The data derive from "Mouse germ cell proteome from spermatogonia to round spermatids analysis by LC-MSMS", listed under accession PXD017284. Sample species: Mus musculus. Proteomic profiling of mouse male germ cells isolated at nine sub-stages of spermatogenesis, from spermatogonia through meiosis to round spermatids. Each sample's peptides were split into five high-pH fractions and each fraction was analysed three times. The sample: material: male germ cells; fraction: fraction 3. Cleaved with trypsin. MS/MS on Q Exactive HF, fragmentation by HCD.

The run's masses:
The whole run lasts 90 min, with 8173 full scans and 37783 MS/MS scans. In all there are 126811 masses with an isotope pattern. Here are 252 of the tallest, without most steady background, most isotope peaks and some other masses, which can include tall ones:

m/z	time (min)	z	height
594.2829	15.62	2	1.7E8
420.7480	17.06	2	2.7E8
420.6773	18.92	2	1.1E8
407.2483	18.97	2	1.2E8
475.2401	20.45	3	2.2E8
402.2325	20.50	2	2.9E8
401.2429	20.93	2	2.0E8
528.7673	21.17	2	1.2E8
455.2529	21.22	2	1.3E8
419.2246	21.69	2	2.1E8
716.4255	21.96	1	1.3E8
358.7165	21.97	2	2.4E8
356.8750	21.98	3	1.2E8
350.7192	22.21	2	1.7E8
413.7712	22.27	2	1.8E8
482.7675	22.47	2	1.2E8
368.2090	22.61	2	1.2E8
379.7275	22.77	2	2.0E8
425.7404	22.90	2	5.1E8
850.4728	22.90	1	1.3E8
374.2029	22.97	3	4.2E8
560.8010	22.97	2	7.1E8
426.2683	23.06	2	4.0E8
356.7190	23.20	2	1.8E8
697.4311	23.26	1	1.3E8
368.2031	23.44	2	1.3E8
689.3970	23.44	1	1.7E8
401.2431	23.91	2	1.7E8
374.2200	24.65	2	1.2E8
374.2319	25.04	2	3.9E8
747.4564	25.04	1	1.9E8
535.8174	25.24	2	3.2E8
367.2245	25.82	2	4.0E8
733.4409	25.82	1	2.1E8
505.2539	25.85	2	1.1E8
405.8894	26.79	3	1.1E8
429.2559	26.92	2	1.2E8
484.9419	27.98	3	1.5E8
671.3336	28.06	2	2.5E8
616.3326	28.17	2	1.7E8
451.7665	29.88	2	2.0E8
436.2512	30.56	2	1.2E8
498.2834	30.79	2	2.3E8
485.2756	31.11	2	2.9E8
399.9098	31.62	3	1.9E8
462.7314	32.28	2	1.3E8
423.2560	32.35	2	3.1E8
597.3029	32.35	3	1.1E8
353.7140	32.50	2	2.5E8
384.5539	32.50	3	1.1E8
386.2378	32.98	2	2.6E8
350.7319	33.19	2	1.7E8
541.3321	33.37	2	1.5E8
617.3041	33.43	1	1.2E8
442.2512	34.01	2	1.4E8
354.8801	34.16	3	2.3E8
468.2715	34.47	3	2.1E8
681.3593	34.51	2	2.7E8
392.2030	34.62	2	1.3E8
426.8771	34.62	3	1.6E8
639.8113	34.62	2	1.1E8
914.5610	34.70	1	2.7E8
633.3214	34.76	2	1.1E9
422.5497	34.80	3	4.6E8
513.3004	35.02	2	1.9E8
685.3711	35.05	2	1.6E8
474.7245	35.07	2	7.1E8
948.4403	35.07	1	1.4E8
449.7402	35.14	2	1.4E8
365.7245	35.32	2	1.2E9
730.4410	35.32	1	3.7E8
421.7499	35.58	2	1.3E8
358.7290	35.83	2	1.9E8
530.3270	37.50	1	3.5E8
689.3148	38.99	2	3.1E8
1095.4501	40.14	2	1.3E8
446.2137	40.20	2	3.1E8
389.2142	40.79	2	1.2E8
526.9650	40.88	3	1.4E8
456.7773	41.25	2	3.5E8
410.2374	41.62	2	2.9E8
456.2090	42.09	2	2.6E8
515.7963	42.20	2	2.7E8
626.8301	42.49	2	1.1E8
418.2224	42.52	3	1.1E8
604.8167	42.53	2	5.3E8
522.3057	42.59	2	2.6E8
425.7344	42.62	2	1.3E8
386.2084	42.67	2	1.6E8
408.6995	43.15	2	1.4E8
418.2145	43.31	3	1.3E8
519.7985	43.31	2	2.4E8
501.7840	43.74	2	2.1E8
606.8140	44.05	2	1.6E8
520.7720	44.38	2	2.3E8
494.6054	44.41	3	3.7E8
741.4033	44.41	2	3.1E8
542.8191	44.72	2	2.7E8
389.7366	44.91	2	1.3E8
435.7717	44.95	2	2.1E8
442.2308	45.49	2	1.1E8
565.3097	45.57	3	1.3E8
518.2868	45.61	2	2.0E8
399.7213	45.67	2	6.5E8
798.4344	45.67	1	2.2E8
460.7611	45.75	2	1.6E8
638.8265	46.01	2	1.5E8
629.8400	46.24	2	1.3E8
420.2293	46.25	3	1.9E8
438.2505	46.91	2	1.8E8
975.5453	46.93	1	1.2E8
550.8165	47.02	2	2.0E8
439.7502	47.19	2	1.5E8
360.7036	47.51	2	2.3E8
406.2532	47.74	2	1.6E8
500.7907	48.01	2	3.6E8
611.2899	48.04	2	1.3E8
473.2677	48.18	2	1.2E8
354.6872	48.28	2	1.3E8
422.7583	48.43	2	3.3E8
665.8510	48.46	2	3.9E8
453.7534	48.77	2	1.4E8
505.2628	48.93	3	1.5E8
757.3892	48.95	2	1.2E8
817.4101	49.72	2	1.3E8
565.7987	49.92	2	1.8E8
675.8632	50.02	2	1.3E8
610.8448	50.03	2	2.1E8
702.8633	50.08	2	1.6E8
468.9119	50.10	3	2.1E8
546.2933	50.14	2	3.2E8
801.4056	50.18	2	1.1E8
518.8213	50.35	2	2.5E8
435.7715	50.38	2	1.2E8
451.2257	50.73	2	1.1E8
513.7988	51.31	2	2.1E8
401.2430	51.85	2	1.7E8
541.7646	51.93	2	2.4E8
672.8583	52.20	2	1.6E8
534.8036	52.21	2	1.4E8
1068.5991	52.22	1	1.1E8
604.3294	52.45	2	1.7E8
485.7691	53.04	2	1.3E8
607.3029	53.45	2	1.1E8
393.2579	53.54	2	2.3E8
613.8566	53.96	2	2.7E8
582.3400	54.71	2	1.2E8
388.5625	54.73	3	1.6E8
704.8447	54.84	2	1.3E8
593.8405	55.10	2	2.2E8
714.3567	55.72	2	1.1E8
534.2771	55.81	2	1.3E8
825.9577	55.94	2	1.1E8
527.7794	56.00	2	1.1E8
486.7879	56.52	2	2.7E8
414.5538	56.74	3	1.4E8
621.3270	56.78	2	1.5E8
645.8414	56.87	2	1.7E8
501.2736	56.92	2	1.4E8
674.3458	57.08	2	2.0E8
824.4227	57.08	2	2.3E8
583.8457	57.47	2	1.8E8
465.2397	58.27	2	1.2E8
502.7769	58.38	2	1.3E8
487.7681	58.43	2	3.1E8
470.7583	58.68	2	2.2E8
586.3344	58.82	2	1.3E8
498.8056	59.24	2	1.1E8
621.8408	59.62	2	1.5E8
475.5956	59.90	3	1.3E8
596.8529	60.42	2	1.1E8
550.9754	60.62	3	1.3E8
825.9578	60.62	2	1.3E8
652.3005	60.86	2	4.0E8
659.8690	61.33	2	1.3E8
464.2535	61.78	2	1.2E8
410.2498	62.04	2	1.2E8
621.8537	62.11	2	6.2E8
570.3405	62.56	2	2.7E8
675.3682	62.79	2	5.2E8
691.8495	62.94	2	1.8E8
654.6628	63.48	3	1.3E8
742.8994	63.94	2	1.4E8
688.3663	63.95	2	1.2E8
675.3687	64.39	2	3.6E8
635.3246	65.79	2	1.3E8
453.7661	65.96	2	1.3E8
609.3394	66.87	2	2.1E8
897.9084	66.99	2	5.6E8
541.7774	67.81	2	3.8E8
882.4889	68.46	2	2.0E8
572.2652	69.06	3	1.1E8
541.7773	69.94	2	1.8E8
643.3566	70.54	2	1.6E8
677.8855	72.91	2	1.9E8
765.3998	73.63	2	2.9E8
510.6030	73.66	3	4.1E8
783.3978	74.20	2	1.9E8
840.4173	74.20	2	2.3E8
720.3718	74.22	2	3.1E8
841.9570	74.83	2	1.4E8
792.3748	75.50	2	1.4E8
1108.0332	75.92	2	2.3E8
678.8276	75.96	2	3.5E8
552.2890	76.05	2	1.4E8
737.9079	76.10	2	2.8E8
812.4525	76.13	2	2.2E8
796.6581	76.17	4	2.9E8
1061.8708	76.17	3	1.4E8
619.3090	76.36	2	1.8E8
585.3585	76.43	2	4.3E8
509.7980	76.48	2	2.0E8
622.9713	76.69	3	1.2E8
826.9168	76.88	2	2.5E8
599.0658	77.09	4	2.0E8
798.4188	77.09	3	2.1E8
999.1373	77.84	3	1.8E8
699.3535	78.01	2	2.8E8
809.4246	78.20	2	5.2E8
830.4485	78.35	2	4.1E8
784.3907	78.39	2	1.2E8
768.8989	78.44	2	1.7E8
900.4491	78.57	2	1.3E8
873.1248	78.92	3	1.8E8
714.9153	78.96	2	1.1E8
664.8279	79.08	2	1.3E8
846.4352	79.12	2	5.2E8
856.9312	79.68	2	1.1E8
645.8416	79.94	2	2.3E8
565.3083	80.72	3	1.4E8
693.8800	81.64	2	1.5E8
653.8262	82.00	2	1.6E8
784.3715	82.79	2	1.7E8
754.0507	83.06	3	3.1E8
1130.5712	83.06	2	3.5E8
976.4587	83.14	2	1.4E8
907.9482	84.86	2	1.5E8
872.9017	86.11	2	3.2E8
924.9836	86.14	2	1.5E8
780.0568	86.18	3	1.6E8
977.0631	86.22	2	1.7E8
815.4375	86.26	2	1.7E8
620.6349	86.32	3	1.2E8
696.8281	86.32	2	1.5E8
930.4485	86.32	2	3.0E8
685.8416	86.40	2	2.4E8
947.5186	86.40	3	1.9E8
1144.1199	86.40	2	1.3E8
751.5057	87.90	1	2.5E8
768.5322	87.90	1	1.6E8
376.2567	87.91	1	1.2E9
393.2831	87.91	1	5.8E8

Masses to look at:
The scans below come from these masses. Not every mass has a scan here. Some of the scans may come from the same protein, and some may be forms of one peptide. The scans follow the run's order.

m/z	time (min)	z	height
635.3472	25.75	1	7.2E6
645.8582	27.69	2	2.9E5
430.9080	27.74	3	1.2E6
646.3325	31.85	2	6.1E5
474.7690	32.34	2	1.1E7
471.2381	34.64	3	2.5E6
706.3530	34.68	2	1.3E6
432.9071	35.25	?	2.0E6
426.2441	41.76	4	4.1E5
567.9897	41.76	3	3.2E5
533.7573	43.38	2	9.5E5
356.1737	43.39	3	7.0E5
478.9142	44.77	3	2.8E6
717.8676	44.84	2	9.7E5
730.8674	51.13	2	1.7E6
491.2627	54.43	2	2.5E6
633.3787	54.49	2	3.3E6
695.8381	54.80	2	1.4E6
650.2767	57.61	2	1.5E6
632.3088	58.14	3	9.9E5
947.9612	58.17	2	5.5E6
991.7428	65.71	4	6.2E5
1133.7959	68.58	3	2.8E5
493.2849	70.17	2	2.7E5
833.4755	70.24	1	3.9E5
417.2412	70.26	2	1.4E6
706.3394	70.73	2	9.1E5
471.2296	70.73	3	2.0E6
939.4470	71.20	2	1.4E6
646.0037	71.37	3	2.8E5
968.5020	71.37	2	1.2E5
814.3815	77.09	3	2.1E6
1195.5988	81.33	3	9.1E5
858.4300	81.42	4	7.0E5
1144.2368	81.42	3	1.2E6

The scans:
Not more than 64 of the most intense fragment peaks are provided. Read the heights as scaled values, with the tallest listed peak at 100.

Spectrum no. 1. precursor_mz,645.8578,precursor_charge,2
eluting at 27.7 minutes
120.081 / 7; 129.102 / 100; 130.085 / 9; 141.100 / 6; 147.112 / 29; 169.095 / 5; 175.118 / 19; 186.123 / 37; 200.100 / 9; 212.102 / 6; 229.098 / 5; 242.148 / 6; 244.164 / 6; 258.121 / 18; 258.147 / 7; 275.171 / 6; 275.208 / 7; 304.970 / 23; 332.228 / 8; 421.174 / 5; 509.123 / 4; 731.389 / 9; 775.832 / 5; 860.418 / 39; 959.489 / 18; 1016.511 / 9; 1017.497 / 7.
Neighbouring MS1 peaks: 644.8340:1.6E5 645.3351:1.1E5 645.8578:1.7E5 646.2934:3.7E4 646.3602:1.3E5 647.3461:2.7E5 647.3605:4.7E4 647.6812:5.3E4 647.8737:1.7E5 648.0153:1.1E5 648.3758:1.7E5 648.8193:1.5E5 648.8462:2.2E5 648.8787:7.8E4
Peptide matches:
1. RANEFLEVGKK (almost certain, 99%)
From: Eukaryotic translation initiation factor 3 subunit A (Eif3a, P23116)
Peak assignments:
ion	m/z
Imm-F	120.081
y1-18	129.102
y1-17	130.085
y1	147.112
y2	275.208
y3	332.228
b6	731.389
b7	860.418
b8	959.489
b9	1016.511

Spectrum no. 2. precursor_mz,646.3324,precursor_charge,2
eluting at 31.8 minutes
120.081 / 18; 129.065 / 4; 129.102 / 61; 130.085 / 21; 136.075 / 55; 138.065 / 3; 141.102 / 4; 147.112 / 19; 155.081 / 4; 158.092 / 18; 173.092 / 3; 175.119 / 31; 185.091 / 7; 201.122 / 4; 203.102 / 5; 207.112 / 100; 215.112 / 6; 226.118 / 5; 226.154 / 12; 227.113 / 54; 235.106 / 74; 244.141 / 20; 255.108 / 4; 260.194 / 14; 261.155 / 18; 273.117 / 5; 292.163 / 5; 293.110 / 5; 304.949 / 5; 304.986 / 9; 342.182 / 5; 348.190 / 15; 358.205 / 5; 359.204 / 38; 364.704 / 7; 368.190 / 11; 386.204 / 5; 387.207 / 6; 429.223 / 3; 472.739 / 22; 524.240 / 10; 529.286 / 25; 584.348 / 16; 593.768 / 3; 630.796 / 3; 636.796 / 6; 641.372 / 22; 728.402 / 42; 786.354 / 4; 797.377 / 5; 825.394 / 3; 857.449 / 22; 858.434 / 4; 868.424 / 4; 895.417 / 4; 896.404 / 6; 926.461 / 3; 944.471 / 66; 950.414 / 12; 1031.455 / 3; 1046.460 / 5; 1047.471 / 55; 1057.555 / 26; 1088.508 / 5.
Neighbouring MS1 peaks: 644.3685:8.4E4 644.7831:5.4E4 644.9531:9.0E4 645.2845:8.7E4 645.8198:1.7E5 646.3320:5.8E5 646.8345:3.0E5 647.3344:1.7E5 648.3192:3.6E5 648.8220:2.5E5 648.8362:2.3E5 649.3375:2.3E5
Peptide matches:
1. SFLSESGPKPSR (almost certain, 99%)
From: Sentrin-specific protease 7 (Senp7, Q8BUH8)
Peak assignments:
ion	m/z
Imm-F	120.081
int. GP	155.081
y1-17	158.092
y1	175.119
int. PS	185.091
int. LS	201.122
a2	207.112
int. PK	226.154
b2	235.106
y2-18	244.141
y3-17	342.182
b3	348.190
y3	359.204
y7^2	364.704
y8^2	429.223
y9^2	472.739
y10^2	529.286
y5	584.348
y6	641.372
y7	728.402
y8	857.449
y9-18	926.461
y9	944.471
y10	1057.555

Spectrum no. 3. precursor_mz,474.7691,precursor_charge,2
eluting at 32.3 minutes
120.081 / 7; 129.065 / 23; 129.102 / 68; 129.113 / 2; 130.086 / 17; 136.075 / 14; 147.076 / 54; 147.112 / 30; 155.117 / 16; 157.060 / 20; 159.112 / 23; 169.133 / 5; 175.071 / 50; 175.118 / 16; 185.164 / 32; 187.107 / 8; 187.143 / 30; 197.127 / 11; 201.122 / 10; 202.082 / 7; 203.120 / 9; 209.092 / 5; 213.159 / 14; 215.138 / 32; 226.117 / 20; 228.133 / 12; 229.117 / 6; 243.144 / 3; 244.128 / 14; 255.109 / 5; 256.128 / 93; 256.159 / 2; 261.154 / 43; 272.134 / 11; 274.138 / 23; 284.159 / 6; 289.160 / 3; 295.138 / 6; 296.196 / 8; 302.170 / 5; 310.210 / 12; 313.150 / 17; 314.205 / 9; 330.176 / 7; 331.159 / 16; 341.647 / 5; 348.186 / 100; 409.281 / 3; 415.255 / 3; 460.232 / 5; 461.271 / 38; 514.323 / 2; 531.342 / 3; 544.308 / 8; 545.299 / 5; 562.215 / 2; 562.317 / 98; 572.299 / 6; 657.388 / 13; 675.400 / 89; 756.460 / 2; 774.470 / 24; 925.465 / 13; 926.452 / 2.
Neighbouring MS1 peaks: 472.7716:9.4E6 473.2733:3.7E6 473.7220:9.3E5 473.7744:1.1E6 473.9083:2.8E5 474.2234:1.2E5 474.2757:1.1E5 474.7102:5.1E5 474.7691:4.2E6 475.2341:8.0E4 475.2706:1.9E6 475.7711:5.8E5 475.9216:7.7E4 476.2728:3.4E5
Peptide matches:
1. SSVLTISNK (almost certain, 99%)
From: Nuclear pore complex protein Nup214 (Nup214, Q80U93)
Peak assignments:
ion	m/z
y1-18	129.102
y1-17	130.086
a2	147.076
y1	147.112
b2-18	157.060
int. SV-28	159.112
b2	175.071
int. VL-28	185.164
int. SV	187.107
int. LT-28	187.143
int. LT-18	197.127
int. IS	201.122
int. SN	202.082
int. VL	213.159
int. LT	215.138
y2-18	243.144
y2-17	244.128
b3-18	256.128
y2	261.154
b3	274.138
int. TIS-18	284.159
int. VLT-18	296.196
int. TIS	302.170
int. VLT	314.205
y3-18	330.176
y3-17	331.159
y3	348.186
int. LTIS	415.255
y4	461.271
y5-18	544.308
y5	562.317
y6-18	657.388
y6	675.400
y7-18	756.460
y7	774.470

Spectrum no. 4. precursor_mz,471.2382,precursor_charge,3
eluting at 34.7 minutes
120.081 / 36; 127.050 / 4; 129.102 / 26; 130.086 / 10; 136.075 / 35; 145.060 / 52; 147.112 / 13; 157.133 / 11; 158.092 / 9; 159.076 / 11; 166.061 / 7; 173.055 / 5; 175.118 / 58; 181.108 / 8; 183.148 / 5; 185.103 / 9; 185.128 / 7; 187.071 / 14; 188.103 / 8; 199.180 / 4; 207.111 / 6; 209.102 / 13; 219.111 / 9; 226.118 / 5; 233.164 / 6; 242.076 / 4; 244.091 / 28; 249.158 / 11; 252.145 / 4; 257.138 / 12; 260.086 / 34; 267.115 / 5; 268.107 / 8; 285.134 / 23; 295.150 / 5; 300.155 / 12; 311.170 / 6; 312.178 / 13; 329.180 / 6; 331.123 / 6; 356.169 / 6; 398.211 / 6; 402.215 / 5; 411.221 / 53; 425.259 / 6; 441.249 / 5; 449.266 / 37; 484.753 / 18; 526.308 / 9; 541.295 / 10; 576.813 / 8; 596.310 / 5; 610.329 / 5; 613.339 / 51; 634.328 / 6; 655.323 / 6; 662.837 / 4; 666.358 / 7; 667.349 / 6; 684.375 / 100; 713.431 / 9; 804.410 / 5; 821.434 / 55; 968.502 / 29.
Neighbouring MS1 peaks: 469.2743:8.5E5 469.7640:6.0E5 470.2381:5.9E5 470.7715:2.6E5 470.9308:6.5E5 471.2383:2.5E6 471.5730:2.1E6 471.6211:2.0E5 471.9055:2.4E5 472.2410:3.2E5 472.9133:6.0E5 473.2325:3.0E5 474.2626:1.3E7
Peptide matches:
1. SGN[Deamidated]ALFHASTLHR (almost certain, 99%)
From: Eukaryotic translation initiation factor 3 subunit A (Eif3a, P23116)
Peak assignments:
ion	m/z
Imm-F	120.081
b2-18	127.050
b2	145.060
int. AL-28	157.133
y1-17	158.092
int. AS	159.076
int. GN[Deamidated]	173.055
y1	175.118
int. HA-28	181.108
int. AL	185.128
int. N[Deamidated]A	187.071
int. HA	209.102
b3-18	242.076
int. GN[Deamidated]A	244.091
int. FH-28	257.138
b3	260.086
int. FH	285.134
y2-17	295.150
int. N[Deamidated]AL	300.155
y2	312.178
b4	331.123
int. FHA	356.169
y7-18^2	402.215
y7^2	411.221
y3	425.259
y8^2	484.753
y4	526.308
y9^2	541.295
y10^2	576.813
y5-17	596.310
y5	613.339
y11^2	634.328
y12^2	662.837
y6-18	666.358
y6-17	667.349
y6	684.375
y7-17	804.410
y7	821.434
y8	968.502

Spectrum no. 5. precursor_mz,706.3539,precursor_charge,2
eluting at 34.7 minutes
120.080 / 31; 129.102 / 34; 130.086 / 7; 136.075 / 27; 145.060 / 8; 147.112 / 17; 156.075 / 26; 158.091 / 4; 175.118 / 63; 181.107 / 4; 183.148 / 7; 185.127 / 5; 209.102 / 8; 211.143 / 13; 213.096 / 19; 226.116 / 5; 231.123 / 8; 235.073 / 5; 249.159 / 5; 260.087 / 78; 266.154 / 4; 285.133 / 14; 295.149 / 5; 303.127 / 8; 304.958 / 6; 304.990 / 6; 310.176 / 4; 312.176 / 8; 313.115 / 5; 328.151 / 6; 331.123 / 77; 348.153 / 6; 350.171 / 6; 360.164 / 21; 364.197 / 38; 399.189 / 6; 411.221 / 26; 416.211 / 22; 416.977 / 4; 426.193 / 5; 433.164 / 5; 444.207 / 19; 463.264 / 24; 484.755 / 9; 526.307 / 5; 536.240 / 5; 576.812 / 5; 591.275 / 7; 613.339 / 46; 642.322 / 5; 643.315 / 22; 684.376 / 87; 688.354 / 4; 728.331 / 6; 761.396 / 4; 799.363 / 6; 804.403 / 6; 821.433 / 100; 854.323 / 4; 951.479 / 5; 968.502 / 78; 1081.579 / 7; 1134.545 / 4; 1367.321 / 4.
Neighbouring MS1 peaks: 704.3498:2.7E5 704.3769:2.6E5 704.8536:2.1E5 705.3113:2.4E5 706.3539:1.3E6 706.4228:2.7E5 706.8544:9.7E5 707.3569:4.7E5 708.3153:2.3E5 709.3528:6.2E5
Same neutral mass as scan 4, at another charge and at about the same time. Shared peaks include scan 4's y4, y5, y6, y7, y7^2, y8, y8^2 and y10^2.
Peptide matches:
1. SGN[Deamidated]ALFHASTLHR (almost certain, 99%)
From: Eukaryotic translation initiation factor 3 subunit A (Eif3a, P23116)
Peak assignments:
ion	m/z
Imm-F	120.080
b2	145.060
y1-17	158.091
y1	175.118
int. HA-28	181.107
int. AL	185.127
int. HA	209.102
b3	260.087
int. FH	285.133
y2-17	295.149
a4	303.127
y2	312.176
b4-18	313.115
b4	331.123
y7^2	411.221
a5	416.211
b5-18	426.193
b5	444.207
y8^2	484.755
y4	526.307
y10^2	576.812
b6	591.275
y5	613.339
y6	684.376
b7	728.331
b8	799.363
y7-17	804.403
y7	821.433
y8-17	951.479
y8	968.502
y9	1081.579

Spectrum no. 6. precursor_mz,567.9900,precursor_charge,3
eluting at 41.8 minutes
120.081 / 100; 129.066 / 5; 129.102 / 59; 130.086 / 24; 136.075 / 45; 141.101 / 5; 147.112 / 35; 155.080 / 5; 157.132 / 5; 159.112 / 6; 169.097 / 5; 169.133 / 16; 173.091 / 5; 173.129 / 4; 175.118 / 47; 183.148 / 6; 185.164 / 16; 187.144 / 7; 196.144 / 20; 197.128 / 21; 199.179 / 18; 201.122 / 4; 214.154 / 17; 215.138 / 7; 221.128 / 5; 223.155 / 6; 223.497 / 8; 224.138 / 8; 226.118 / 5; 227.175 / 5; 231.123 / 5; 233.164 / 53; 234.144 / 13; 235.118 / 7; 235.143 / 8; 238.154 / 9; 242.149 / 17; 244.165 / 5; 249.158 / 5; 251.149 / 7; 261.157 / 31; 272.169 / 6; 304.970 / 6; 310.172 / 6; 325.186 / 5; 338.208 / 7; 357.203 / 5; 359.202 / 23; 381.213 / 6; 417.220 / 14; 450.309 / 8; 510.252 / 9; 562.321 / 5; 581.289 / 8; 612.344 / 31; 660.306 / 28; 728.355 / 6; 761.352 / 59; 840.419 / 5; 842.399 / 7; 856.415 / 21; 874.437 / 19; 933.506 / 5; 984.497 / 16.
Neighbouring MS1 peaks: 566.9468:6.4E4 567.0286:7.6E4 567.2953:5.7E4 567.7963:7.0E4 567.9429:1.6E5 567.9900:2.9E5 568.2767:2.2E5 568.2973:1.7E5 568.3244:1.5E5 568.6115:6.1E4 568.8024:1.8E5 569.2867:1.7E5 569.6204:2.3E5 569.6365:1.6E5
Peptide matches:
1. QLILLHKEDGPVPSR (highly likely, 90%)
From: Patatin-like phospholipase domain-containing protein 7 (Pnpla7, A2AJ88)
Peak assignments:
ion	m/z
y1	175.118
a2	214.154
y4-17^2	221.128
b2-18	224.138
b2	242.149
b3-17	338.208
y3	359.202
int. PVPS	381.213
b4-18	450.309
prec-17^3	562.321
y6	612.344
y8	856.415
Further peaks fit a co-eluting peptide: FLITGADQNR, charge 2, m/z 567.80; its peaks: b2 261.157, y3 417.220, y6 660.306, y7 761.352, y8 874.437

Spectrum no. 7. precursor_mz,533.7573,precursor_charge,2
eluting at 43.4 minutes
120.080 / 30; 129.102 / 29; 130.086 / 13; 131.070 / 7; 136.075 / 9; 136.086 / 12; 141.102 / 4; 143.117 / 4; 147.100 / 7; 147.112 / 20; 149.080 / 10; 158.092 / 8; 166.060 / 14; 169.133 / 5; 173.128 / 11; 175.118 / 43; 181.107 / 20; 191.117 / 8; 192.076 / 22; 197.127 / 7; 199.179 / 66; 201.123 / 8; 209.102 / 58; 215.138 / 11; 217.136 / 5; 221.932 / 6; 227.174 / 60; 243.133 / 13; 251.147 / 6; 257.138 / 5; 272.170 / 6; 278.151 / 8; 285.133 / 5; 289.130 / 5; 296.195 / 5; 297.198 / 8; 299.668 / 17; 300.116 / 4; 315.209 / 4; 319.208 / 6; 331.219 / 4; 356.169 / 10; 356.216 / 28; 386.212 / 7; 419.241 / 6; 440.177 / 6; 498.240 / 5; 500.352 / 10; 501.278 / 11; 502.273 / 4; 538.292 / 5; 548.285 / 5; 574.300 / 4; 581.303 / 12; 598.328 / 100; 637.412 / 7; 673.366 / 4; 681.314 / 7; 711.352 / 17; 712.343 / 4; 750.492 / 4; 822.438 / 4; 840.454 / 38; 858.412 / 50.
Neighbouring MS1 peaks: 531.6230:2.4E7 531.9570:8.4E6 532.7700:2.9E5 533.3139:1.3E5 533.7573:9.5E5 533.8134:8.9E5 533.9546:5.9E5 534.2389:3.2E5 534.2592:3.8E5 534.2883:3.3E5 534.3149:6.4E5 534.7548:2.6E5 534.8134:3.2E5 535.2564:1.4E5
Peptide matches:
1. AHFYEIMR (almost certain, 99%)
From: Patatin-like phospholipase domain-containing protein 7 (Pnpla7, A2AJ88)
Peak assignments:
ion	m/z
Imm-F	120.080
Imm-Y	136.075
y1-17	158.092
y1	175.118
a2	181.107
b2	209.102
y2-17	289.130
b3	356.169
y3	419.241
int. FYE	440.177
y7^2	498.240
y4	548.285
y5	711.352
y6	858.412
Further peaks fit a co-eluting peptide: LLEIPPQTR, charge 2, m/z 533.81; its peaks: b2 227.174, b3 356.216, y4 501.278, y5 598.328, y7 840.454

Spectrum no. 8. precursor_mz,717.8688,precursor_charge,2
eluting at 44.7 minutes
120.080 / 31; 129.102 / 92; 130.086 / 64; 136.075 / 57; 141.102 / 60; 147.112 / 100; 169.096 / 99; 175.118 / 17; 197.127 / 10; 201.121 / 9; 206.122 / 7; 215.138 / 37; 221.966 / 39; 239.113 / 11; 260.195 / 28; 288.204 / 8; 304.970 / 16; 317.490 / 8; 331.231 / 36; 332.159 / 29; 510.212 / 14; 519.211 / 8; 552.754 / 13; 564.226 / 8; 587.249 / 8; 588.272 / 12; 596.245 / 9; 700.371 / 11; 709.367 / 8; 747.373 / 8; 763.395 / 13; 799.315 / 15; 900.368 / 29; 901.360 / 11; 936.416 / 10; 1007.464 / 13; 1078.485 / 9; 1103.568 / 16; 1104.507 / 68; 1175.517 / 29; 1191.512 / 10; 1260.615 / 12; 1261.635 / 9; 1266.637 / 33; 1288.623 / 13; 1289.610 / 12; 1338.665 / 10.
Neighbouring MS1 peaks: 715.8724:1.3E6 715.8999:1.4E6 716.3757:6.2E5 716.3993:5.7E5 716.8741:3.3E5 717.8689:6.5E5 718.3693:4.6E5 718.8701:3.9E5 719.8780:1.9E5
Peptide matches:
1. PAYFQRPEN[Deamidated]ALK (almost certain, 99%)
From: Eukaryotic translation initiation factor 3 subunit A (Eif3a, P23116)
Peak assignments:
ion	m/z
Imm-F	120.080
y1-18	129.102
y1-17	130.086
Imm-Y	136.075
a2	141.102
y1	147.112
b2	169.096
y2	260.195
y3	331.231
b3	332.159
b9^2	552.754
b10^2	588.272
y9	1103.568
b9	1104.507
y10	1266.637
b11	1288.623

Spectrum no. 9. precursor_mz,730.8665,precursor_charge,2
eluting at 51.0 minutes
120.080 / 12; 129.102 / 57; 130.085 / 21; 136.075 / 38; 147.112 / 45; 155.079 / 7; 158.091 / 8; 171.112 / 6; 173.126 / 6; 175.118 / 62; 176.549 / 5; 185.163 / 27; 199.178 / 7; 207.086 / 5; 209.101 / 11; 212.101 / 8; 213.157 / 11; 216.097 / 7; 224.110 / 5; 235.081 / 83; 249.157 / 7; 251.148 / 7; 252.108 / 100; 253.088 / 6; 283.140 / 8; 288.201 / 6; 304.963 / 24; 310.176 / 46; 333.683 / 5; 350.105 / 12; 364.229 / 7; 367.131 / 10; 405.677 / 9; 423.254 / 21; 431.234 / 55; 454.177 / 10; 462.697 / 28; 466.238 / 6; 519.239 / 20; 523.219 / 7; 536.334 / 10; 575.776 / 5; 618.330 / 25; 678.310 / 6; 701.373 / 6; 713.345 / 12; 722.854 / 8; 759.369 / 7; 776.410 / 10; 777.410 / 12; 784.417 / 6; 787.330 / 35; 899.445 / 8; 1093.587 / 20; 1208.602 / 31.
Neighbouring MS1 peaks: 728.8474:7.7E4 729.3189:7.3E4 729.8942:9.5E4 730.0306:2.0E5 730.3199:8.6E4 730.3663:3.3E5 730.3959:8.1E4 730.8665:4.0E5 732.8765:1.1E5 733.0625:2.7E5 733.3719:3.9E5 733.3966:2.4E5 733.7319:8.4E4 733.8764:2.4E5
Peptide matches:
1. NHDSGYLHLLYK at M+1 (almost certain, 99%)
From: Nuclear pore complex protein Nup214 (Nup214, Q80U93)
Peak assignments:
ion	m/z
y1-18	129.102
y1-17	130.085
Imm-Y	136.075
y1	147.112
a2	224.110
b2-17	235.081
int. LH	251.148
b2	252.108
int. HD	253.088
y2	310.176
b3-17	350.105
int. LHL	364.229
b3	367.131
y3	423.254
b8-17^2	454.177
b8^2	462.697
b9^2	519.239
y4	536.334
b10^2	575.776
b7	787.330
y9	1093.587
y10	1208.602

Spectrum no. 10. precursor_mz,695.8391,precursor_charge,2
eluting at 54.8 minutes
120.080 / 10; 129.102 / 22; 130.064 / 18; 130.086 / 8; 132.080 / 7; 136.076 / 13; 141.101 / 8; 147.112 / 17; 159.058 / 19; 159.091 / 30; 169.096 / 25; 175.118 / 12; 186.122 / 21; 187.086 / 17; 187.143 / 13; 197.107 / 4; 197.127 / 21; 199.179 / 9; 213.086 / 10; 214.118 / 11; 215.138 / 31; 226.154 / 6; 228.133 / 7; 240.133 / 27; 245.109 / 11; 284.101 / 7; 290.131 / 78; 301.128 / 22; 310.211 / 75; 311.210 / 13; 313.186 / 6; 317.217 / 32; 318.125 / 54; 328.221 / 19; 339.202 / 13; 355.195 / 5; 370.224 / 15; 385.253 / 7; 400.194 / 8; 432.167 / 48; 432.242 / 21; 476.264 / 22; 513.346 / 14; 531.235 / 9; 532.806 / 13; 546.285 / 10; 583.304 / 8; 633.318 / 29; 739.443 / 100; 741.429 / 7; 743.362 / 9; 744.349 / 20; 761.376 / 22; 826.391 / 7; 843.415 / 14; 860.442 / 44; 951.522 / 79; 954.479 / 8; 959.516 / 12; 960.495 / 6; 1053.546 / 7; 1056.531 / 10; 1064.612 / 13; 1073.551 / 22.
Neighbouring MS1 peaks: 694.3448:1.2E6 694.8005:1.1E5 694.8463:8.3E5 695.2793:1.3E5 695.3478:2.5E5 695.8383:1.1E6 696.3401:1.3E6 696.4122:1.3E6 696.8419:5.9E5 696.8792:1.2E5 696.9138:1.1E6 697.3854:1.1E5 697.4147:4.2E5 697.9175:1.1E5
Peptide matches:
1. MWNVVQSNN[Deamidated]GIK (almost certain, 98%)
From: DDB1- and CUL4-associated factor 1 (Dcaf1, Q80TR8)
Peak assignments:
ion	m/z
y1-18	129.102
y1-17	130.086
y1	147.112
Imm-W	159.091
a2	290.131
int. NVV	313.186
y3	317.217
b2	318.125
int. WNV	400.194
b3	432.167
y4	432.242
b4	531.235
y5	546.285
y6	633.318
y7-18	743.362
y7-17	744.349
y7	761.376
y8-17	843.415
y8	860.442
y9	959.516
y10-17	1056.531
y10	1073.551

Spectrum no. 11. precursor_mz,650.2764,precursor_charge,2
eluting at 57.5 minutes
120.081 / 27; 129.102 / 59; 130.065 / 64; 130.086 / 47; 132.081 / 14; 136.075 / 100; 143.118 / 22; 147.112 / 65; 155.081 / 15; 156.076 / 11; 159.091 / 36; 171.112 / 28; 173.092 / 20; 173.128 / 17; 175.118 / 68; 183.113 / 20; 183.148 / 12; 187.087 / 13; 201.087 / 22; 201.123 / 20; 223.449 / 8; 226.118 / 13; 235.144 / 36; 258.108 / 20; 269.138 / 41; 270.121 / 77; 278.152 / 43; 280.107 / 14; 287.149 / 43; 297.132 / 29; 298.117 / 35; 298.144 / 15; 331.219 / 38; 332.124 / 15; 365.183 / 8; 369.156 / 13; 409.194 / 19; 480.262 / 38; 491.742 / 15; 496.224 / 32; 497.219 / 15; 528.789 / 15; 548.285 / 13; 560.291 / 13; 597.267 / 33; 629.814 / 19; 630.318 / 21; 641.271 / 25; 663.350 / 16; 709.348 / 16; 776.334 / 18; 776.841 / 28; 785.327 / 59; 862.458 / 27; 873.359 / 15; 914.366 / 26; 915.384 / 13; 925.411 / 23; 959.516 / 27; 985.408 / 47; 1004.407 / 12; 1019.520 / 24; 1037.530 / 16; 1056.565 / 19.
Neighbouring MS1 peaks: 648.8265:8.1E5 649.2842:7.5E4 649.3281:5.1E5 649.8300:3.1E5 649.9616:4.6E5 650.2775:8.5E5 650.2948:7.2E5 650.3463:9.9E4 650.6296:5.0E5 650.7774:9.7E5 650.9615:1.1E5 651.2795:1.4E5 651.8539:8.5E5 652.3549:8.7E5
Peptide matches:
1. QWAEGMTSMMK (almost certain, 99%)
From: Patatin-like phospholipase domain-containing protein 7 (Pnpla7, A2AJ88)
Peak assignments:
ion	m/z
y1-18	129.102
y1-17	130.086
y1	147.112
Imm-W	159.091
int. AEG	258.108
y2	278.152
a2	287.149
b2-18	297.132
b2-17	298.117
b3-17	369.156
y3	409.194
y4	496.224
b4-18	497.219
y5	597.267
prec-18^2	641.271
y7	785.327
b8-18	873.359
y8	914.366
y9	985.408
b9-18	1004.407

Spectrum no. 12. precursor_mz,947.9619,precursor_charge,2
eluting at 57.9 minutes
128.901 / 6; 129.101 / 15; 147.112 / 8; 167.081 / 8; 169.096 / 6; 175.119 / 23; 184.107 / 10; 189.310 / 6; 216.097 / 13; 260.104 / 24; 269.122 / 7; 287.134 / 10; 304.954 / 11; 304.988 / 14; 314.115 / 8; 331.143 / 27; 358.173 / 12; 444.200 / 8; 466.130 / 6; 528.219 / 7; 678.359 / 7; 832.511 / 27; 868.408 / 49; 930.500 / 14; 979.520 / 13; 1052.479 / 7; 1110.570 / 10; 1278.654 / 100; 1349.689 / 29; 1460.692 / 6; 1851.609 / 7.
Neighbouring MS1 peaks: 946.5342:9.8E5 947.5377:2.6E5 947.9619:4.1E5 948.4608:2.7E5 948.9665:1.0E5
Peptide matches:
1. QMASQAPAMSTLTESTLK (highly likely, 90%)
From: Nuclear pore complex protein Nup214 (Nup214, Q80U93)
Peak assignments:
ion	m/z
y1-18	129.101
y1	147.112
int. AP	169.096
int. SQ	216.097
b2	260.104
int. ASQ-18	269.122
int. ASQ	287.134
b3-17	314.115
b3	331.143
b5-18	528.219
y6	678.359
y9	979.520
y10	1110.570
y12	1278.654
y13	1349.689
y14-17	1460.692

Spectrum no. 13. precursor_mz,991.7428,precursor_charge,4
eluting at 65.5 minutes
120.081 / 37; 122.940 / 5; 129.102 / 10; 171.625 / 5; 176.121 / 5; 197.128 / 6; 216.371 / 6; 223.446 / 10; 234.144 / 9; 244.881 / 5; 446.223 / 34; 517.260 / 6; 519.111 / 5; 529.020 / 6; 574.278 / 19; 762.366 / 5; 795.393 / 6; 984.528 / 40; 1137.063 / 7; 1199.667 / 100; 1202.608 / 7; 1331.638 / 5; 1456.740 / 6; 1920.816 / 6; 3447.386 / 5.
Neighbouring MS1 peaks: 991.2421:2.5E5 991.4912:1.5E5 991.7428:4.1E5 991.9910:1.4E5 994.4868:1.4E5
Peptide matches:
1. KEPVLVQTTDSSPSRPASSASFVASTESMPVTLGAPDSK at M+2 (about even, 60%)
From: Nuclear pore complex protein Nup214 (Nup214, Q80U93), if the peptide is right
Peak assignments:
ion	m/z
Imm-F	120.081
y1-18	129.102
int. PV	197.128
y2	234.144
y4	446.223
y5	517.260
y6	574.278
y10	984.528
b22^2	1137.063
y12	1202.608
y13	1331.638

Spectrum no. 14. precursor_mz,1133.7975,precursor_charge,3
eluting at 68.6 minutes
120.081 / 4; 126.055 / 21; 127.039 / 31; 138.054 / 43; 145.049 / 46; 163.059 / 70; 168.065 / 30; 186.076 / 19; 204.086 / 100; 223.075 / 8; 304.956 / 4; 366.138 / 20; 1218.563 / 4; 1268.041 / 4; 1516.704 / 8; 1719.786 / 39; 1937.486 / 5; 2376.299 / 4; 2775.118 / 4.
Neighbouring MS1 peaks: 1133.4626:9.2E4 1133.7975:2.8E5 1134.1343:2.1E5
Peptide matches: no reliable match

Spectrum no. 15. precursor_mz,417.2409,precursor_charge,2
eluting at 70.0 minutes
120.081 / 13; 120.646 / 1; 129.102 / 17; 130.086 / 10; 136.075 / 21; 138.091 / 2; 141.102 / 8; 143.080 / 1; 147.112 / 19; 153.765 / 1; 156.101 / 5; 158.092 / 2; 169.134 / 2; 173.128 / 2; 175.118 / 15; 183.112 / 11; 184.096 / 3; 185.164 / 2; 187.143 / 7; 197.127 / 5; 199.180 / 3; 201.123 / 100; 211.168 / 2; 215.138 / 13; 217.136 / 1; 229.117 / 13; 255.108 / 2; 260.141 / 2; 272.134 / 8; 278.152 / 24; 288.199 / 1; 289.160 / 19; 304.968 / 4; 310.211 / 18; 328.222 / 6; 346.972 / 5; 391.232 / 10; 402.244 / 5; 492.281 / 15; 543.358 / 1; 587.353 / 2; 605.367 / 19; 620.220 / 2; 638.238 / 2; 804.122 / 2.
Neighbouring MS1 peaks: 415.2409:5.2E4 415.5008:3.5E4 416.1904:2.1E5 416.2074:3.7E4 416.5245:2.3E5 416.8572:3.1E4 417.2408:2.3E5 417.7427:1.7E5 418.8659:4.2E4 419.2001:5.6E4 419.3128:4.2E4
Peptide matches:
1. DLLTLMK (almost certain, 98%)
From: Patatin-like phospholipase domain-containing protein 7 (Pnpla7, A2AJ88)
Peak assignments:
ion	m/z
y1-18	129.102
y1-17	130.086
y1	147.112
int. LT-28	187.143
int. LT-18	197.127
a2	201.123
int. LT	215.138
b2	229.117
y2-18	260.141
y2	278.152
int. LLT-18	310.211
int. LLT	328.222
y3	391.232
y4	492.281
y5-18	587.353
y5	605.367

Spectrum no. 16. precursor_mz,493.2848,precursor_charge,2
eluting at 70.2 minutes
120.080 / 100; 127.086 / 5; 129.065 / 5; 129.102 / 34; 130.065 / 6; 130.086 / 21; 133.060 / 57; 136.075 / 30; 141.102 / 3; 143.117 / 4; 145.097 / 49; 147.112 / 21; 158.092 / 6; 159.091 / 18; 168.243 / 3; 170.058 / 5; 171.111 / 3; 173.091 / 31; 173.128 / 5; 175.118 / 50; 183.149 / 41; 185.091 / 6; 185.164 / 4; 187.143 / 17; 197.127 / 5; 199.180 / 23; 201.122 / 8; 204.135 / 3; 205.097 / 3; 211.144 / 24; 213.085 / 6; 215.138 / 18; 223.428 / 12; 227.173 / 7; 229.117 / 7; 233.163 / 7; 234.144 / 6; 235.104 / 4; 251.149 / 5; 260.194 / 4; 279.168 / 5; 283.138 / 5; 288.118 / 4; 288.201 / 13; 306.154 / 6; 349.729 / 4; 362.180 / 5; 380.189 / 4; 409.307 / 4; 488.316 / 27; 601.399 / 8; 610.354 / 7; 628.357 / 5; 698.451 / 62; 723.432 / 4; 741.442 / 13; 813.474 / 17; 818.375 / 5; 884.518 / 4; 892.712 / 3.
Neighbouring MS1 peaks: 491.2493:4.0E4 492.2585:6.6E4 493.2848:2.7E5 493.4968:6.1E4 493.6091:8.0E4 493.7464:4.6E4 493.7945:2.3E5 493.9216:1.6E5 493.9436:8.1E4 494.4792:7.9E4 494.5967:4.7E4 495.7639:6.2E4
Peptide matches:
1. TADPLSLLR (almost certain, 99%)
From: Arf-GAP with Rho-GAP domain, ANK repeat and PH domain-containing protein 1 (Arap1, Q4LDD4)
Peak assignments:
ion	m/z
a2	145.097
y1-17	158.092
b2	173.091
y1	175.118
b3	288.118
y2	288.201
y6^2	349.729
y4	488.316
y5	601.399
y6	698.451
y7	813.474
y8	884.518

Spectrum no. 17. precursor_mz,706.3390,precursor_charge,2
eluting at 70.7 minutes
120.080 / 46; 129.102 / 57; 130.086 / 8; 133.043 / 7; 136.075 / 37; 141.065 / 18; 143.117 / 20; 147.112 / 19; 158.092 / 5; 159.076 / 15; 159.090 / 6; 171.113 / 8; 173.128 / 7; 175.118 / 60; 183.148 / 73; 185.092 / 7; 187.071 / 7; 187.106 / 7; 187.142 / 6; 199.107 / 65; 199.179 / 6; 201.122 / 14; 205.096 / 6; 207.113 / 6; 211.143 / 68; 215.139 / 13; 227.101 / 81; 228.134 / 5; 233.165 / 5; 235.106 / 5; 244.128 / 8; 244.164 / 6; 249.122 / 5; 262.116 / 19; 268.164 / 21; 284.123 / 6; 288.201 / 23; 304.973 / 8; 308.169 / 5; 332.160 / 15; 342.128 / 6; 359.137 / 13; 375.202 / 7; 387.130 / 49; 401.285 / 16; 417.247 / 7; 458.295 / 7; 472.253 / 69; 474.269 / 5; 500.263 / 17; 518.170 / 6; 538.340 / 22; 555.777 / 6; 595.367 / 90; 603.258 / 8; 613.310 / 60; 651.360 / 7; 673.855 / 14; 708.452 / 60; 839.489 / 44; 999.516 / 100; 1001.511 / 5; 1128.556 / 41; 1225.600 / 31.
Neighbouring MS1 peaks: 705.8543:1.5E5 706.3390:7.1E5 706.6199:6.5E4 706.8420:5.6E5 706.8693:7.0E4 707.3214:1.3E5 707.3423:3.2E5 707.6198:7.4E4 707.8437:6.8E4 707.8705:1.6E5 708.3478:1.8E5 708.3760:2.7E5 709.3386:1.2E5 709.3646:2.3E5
Peptide matches:
1. ADPEC[Carbamidomethyl]MLGHLLR (almost certain, 99%)
From: DDB1- and CUL4-associated factor 1 (Dcaf1, Q80TR8)
Peak assignments:
ion	m/z
Imm-C(cam)	133.043
int. LG-28	143.117
y1-17	158.092
a2	159.076
int. LG	171.113
y1	175.118
b2	187.071
int. PE-28	199.107
int. PE	227.101
b3	284.123
y2	288.201
int. LGH	308.169
int. DPE	342.128
int. PEC[Carbamidomethyl]	387.130
y3	401.285
y8^2	500.263
int. PEC[Carbamidomethyl]M	518.170
y4	538.340
y9-18^2	555.777
y5	595.367
y10^2	613.310
y6	708.452
y7	839.489
y8	999.516
y9	1128.556
y10	1225.600

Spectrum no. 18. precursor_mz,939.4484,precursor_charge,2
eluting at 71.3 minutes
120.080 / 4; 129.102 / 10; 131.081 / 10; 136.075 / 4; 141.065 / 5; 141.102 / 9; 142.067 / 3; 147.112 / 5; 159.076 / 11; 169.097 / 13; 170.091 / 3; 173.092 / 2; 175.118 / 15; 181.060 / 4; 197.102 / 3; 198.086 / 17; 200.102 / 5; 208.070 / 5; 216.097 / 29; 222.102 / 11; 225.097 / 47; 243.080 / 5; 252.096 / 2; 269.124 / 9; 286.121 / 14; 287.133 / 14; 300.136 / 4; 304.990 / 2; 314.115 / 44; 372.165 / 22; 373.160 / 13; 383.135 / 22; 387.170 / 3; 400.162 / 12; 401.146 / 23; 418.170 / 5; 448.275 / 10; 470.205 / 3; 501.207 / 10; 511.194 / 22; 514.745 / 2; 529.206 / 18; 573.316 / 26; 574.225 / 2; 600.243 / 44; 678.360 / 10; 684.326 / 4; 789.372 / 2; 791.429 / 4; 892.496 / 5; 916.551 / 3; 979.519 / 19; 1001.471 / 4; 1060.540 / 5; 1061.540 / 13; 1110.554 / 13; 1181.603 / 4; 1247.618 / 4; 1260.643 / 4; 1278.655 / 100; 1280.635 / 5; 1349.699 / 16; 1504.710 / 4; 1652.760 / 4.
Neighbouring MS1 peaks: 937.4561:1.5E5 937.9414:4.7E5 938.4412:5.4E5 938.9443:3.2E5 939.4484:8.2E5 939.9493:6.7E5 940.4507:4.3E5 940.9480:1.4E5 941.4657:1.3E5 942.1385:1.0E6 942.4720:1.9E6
Relative to scan 12, this peptide measures about 17.03 Da lighter. The peaks in common include that scan's y1, y6, y9, y10, y12 and y13. Moved by the same mass: that scan's b2 to 243.080, b3 to 314.115.
Peptide matches:
1. [Gln->pyro-Glu]-QMASQAPAMSTLTESTLK (almost certain, 99%)
From: Nuclear pore complex protein Nup214 (Nup214, Q80U93)
Peak assignments:
ion	m/z
y1-18	129.102
int. AS-28	131.081
int. AS-18	141.065
int. AP-28	141.102
y1	147.112
int. AS	159.076
int. AP	169.097
int. SQ-18	198.086
int. QA	200.102
int. SQ	216.097
b2	243.080
int. ASQ-18	269.124
a3	286.121
int. ASQ	287.133
int. PAM	300.136
b3	314.115
b4-18	383.135
int. PAMS	387.170
b4	401.146
int. MASQ	418.170
y4	448.275
a5	501.207
b5-18	511.194
b5	529.206
b6	600.243
y6	678.360
y8	892.496
y9	979.519
y10	1110.554
y11	1181.603
y12-18	1260.643
y12	1278.655
y13	1349.699

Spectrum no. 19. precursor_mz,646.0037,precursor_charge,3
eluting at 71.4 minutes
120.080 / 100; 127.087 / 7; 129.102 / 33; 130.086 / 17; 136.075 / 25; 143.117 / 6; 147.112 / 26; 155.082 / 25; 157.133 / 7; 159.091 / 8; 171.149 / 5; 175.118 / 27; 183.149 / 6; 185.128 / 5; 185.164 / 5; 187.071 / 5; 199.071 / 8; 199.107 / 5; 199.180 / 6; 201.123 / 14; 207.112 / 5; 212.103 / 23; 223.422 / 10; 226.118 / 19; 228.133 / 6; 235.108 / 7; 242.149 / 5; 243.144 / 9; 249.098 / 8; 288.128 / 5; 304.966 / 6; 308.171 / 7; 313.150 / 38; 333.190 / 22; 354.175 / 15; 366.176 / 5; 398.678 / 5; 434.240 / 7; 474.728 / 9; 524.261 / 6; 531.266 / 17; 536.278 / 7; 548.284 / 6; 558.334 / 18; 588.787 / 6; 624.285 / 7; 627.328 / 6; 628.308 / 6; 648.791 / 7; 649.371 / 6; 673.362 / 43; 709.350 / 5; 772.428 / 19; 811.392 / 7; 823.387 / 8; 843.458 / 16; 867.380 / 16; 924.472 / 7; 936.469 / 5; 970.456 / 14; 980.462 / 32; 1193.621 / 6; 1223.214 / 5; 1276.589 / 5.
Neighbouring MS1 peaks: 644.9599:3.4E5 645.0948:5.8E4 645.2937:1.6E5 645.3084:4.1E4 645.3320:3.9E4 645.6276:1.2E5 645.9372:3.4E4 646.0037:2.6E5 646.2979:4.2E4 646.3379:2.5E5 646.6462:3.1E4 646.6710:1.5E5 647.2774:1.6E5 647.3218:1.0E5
Peptide matches:
1. C[Carbamidomethyl]GGLHVGDAILAVN[Deamidated]GVNLR (almost certain, 99%)
From: Golgi-associated PDZ and coiled-coil motif-containing protein (Gopc, Q8BH60)
Peak assignments:
ion	m/z
y1	175.118
int. GGL	228.133
int. GLH	308.171
b8^2	398.678
y5	558.334
b6	624.285
y6	673.362
b15-18^2	709.350
y7	772.428
y8	843.458
b9	867.380
b10	980.462

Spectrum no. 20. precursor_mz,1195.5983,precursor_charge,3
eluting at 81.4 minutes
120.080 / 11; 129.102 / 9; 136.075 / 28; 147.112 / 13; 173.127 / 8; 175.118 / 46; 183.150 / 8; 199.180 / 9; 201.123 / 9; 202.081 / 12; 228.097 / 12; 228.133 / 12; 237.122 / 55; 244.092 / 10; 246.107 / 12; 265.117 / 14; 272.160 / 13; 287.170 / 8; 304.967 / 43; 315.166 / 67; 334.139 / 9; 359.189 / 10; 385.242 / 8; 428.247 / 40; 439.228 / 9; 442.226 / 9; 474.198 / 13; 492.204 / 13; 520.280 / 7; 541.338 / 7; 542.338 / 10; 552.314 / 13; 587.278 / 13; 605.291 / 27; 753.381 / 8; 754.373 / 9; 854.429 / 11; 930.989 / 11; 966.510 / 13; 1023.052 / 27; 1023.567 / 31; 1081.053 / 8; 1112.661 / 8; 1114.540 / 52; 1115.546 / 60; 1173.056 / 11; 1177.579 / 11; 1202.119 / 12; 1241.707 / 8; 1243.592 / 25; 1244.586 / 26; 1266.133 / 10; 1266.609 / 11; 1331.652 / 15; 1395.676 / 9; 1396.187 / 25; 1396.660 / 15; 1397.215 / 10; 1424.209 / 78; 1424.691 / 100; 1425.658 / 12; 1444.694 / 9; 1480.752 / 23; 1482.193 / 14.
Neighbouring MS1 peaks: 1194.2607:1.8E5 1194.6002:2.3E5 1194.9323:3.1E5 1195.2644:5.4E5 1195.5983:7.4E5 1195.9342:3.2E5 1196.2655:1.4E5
Peptide matches:
1. TYSTGLLGGAMENQDIAANYRDENSQLVAIVLR at M+2 (highly likely, 90%)
From: DDB1- and CUL4-associated factor 1 (Dcaf1, Q80TR8)
Peak assignments:
ion	m/z
Imm-Y	136.075
y1	175.118
int. STG-18	228.097
int. LGG	228.133
a2	237.122
int. STG	246.107
b2	265.117
int. TGL	272.160
b3-18	334.139
int. STGL	359.189
int. TGLL	385.242
int. SQLV	428.247
b5-18	492.204
b6-18	605.291
y16^2	930.989
y17^2	966.510
y18^2	1023.052
y10	1112.661
y11	1241.707
y22^2	1266.133
y23^2	1331.652
y25^2	1395.676
y25^2+i	1396.187
y26^2	1424.209
y27^2	1480.752

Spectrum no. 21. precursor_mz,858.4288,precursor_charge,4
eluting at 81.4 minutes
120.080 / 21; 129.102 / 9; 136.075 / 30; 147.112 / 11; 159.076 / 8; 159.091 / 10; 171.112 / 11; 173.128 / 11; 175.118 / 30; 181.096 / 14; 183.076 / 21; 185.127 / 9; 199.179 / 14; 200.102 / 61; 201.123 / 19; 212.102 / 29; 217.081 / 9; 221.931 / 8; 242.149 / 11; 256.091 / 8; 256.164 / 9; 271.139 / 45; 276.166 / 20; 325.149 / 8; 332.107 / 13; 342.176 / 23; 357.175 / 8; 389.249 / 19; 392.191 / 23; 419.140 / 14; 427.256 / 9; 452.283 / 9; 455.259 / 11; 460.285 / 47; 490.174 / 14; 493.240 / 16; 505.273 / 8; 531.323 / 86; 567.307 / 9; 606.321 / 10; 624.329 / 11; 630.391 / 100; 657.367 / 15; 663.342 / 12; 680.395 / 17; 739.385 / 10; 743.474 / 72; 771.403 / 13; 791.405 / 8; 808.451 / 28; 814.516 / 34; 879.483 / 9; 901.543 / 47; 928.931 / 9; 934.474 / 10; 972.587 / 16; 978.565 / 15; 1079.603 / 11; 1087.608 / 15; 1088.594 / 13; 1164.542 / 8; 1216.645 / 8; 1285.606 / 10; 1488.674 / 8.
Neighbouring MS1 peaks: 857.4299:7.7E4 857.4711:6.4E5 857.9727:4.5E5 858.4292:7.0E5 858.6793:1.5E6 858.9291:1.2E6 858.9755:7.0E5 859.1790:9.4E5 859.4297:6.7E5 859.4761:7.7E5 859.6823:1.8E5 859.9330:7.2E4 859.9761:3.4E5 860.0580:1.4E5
Peptide matches:
1. AQAALDSVSGLEQGHTQYLASSEDASALVAALTR (almost certain, 99%)
From: Huntingtin-interacting protein 1-related protein (Hip1r, Q9JKY5)
Peak assignments:
ion	m/z
Imm-Y	136.075
int. AS	159.076
int. GL	171.112
y1	175.118
b2-17	183.076
int. AL	185.127
b2	200.102
int. SE	217.081
int. AAL	256.164
b3	271.139
y2	276.166
b4-17	325.149
int. SED	332.107
b4	342.176
y3	389.249
int. SSED	419.140
b5	455.259
y4	460.285
y5	531.323
y6	630.391
y7	743.474
y8	814.516
y9	901.543
b18^2	928.931
y10	972.587
y11	1087.608
y12	1216.645
Further peaks fit a co-eluting peptide: IQDPLLQAVTPNPTLP, charge 2, m/z 858.98; its peaks: b2 242.149, b3 357.175, y4 427.256, b5 567.307, b6 680.395, b7 808.451, b9 978.565, b10 1079.603

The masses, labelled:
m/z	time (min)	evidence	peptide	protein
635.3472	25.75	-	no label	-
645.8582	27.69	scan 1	RANEFLEVGKK	Eif3a
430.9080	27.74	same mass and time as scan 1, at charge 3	RANEFLEVGKK	Eif3a
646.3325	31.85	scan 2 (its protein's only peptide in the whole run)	SFLSESGPKPSR	Senp7 (rests on one peptide)
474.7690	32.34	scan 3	SSVLTISNK	Nup214
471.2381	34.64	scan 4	SGN[Deamidated]ALFHASTLHR	Eif3a
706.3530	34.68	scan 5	SGN[Deamidated]ALFHASTLHR	Eif3a
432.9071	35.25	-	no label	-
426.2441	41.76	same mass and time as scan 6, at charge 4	QLILLHKEDGPVPSR	Pnpla7
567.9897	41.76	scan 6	QLILLHKEDGPVPSR	Pnpla7
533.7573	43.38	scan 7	AHFYEIMR	Pnpla7
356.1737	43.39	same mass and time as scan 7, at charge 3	AHFYEIMR	Pnpla7
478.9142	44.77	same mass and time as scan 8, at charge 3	PAYFQRPEN[Deamidated]ALK	Eif3a
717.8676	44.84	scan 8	PAYFQRPEN[Deamidated]ALK	Eif3a
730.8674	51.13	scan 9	NHDSGYLHLLYK at M+1	Nup214
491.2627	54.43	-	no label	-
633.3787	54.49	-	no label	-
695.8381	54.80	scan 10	MWNVVQSNN[Deamidated]GIK	Dcaf1
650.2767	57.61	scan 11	QWAEGMTSMMK	Pnpla7
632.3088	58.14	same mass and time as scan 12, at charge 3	QMASQAPAMSTLTESTLK	Nup214
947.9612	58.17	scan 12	QMASQAPAMSTLTESTLK	Nup214
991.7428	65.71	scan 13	KEPVLVQTTDSSPSRPASSASFVASTESMPVTLGAPDSK at M+2 (uncertain)	Nup214, if the peptide is right
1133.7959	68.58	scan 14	no label	-
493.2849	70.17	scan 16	TADPLSLLR	Arap1
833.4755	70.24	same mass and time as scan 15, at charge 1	DLLTLMK	Pnpla7
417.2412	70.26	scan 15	DLLTLMK	Pnpla7
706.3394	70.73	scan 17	ADPEC[Carbamidomethyl]MLGHLLR	Dcaf1
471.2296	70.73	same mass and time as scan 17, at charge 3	ADPEC[Carbamidomethyl]MLGHLLR	Dcaf1
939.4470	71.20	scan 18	[Gln->pyro-Glu]-QMASQAPAMSTLTESTLK	Nup214
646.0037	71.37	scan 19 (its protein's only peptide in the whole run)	C[Carbamidomethyl]GGLHVGDAILAVN[Deamidated]GVNLR	Gopc (rests on one peptide)
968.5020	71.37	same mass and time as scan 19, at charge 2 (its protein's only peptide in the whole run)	C[Carbamidomethyl]GGLHVGDAILAVN[Deamidated]GVNLR	Gopc (rests on one peptide)
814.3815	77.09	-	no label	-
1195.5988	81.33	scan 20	TYSTGLLGGAMENQDIAANYRDENSQLVAIVLR at M+2	Dcaf1
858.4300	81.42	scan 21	AQAALDSVSGLEQGHTQYLASSEDASALVAALTR	Hip1r
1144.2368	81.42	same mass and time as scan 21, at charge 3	AQAALDSVSGLEQGHTQYLASSEDASALVAALTR	Hip1r

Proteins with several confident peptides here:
- Scans 1, 4, 5 and 8: 3 peptides of Eukaryotic translation initiation factor 3 subunit A (Eif3a, P23116). These scans cover residues 2-24 and 286-298 of its 1344 residues.
- Scans 3, 9, 12 and 18: 3 peptides of Nuclear pore complex protein Nup214 (Nup214, Q80U93). These scans cover residues 39-47, 783-794 and 1106-1123 of its 2085 residues. Scan 13 may belong here too.
- Scans 6, 7, 11 and 15: 4 peptides of Patatin-like phospholipase domain-containing protein 7 (Pnpla7, A2AJ88). These scans cover residues 480-486, 579-586, 872-886 and 1007-1017 of its 1352 residues.
- Scans 10, 17 and 20: 3 peptides of DDB1- and CUL4-associated factor 1 (Dcaf1, Q80TR8). These scans cover residues 65-76, 145-177 and 724-735 of its 1506 residues.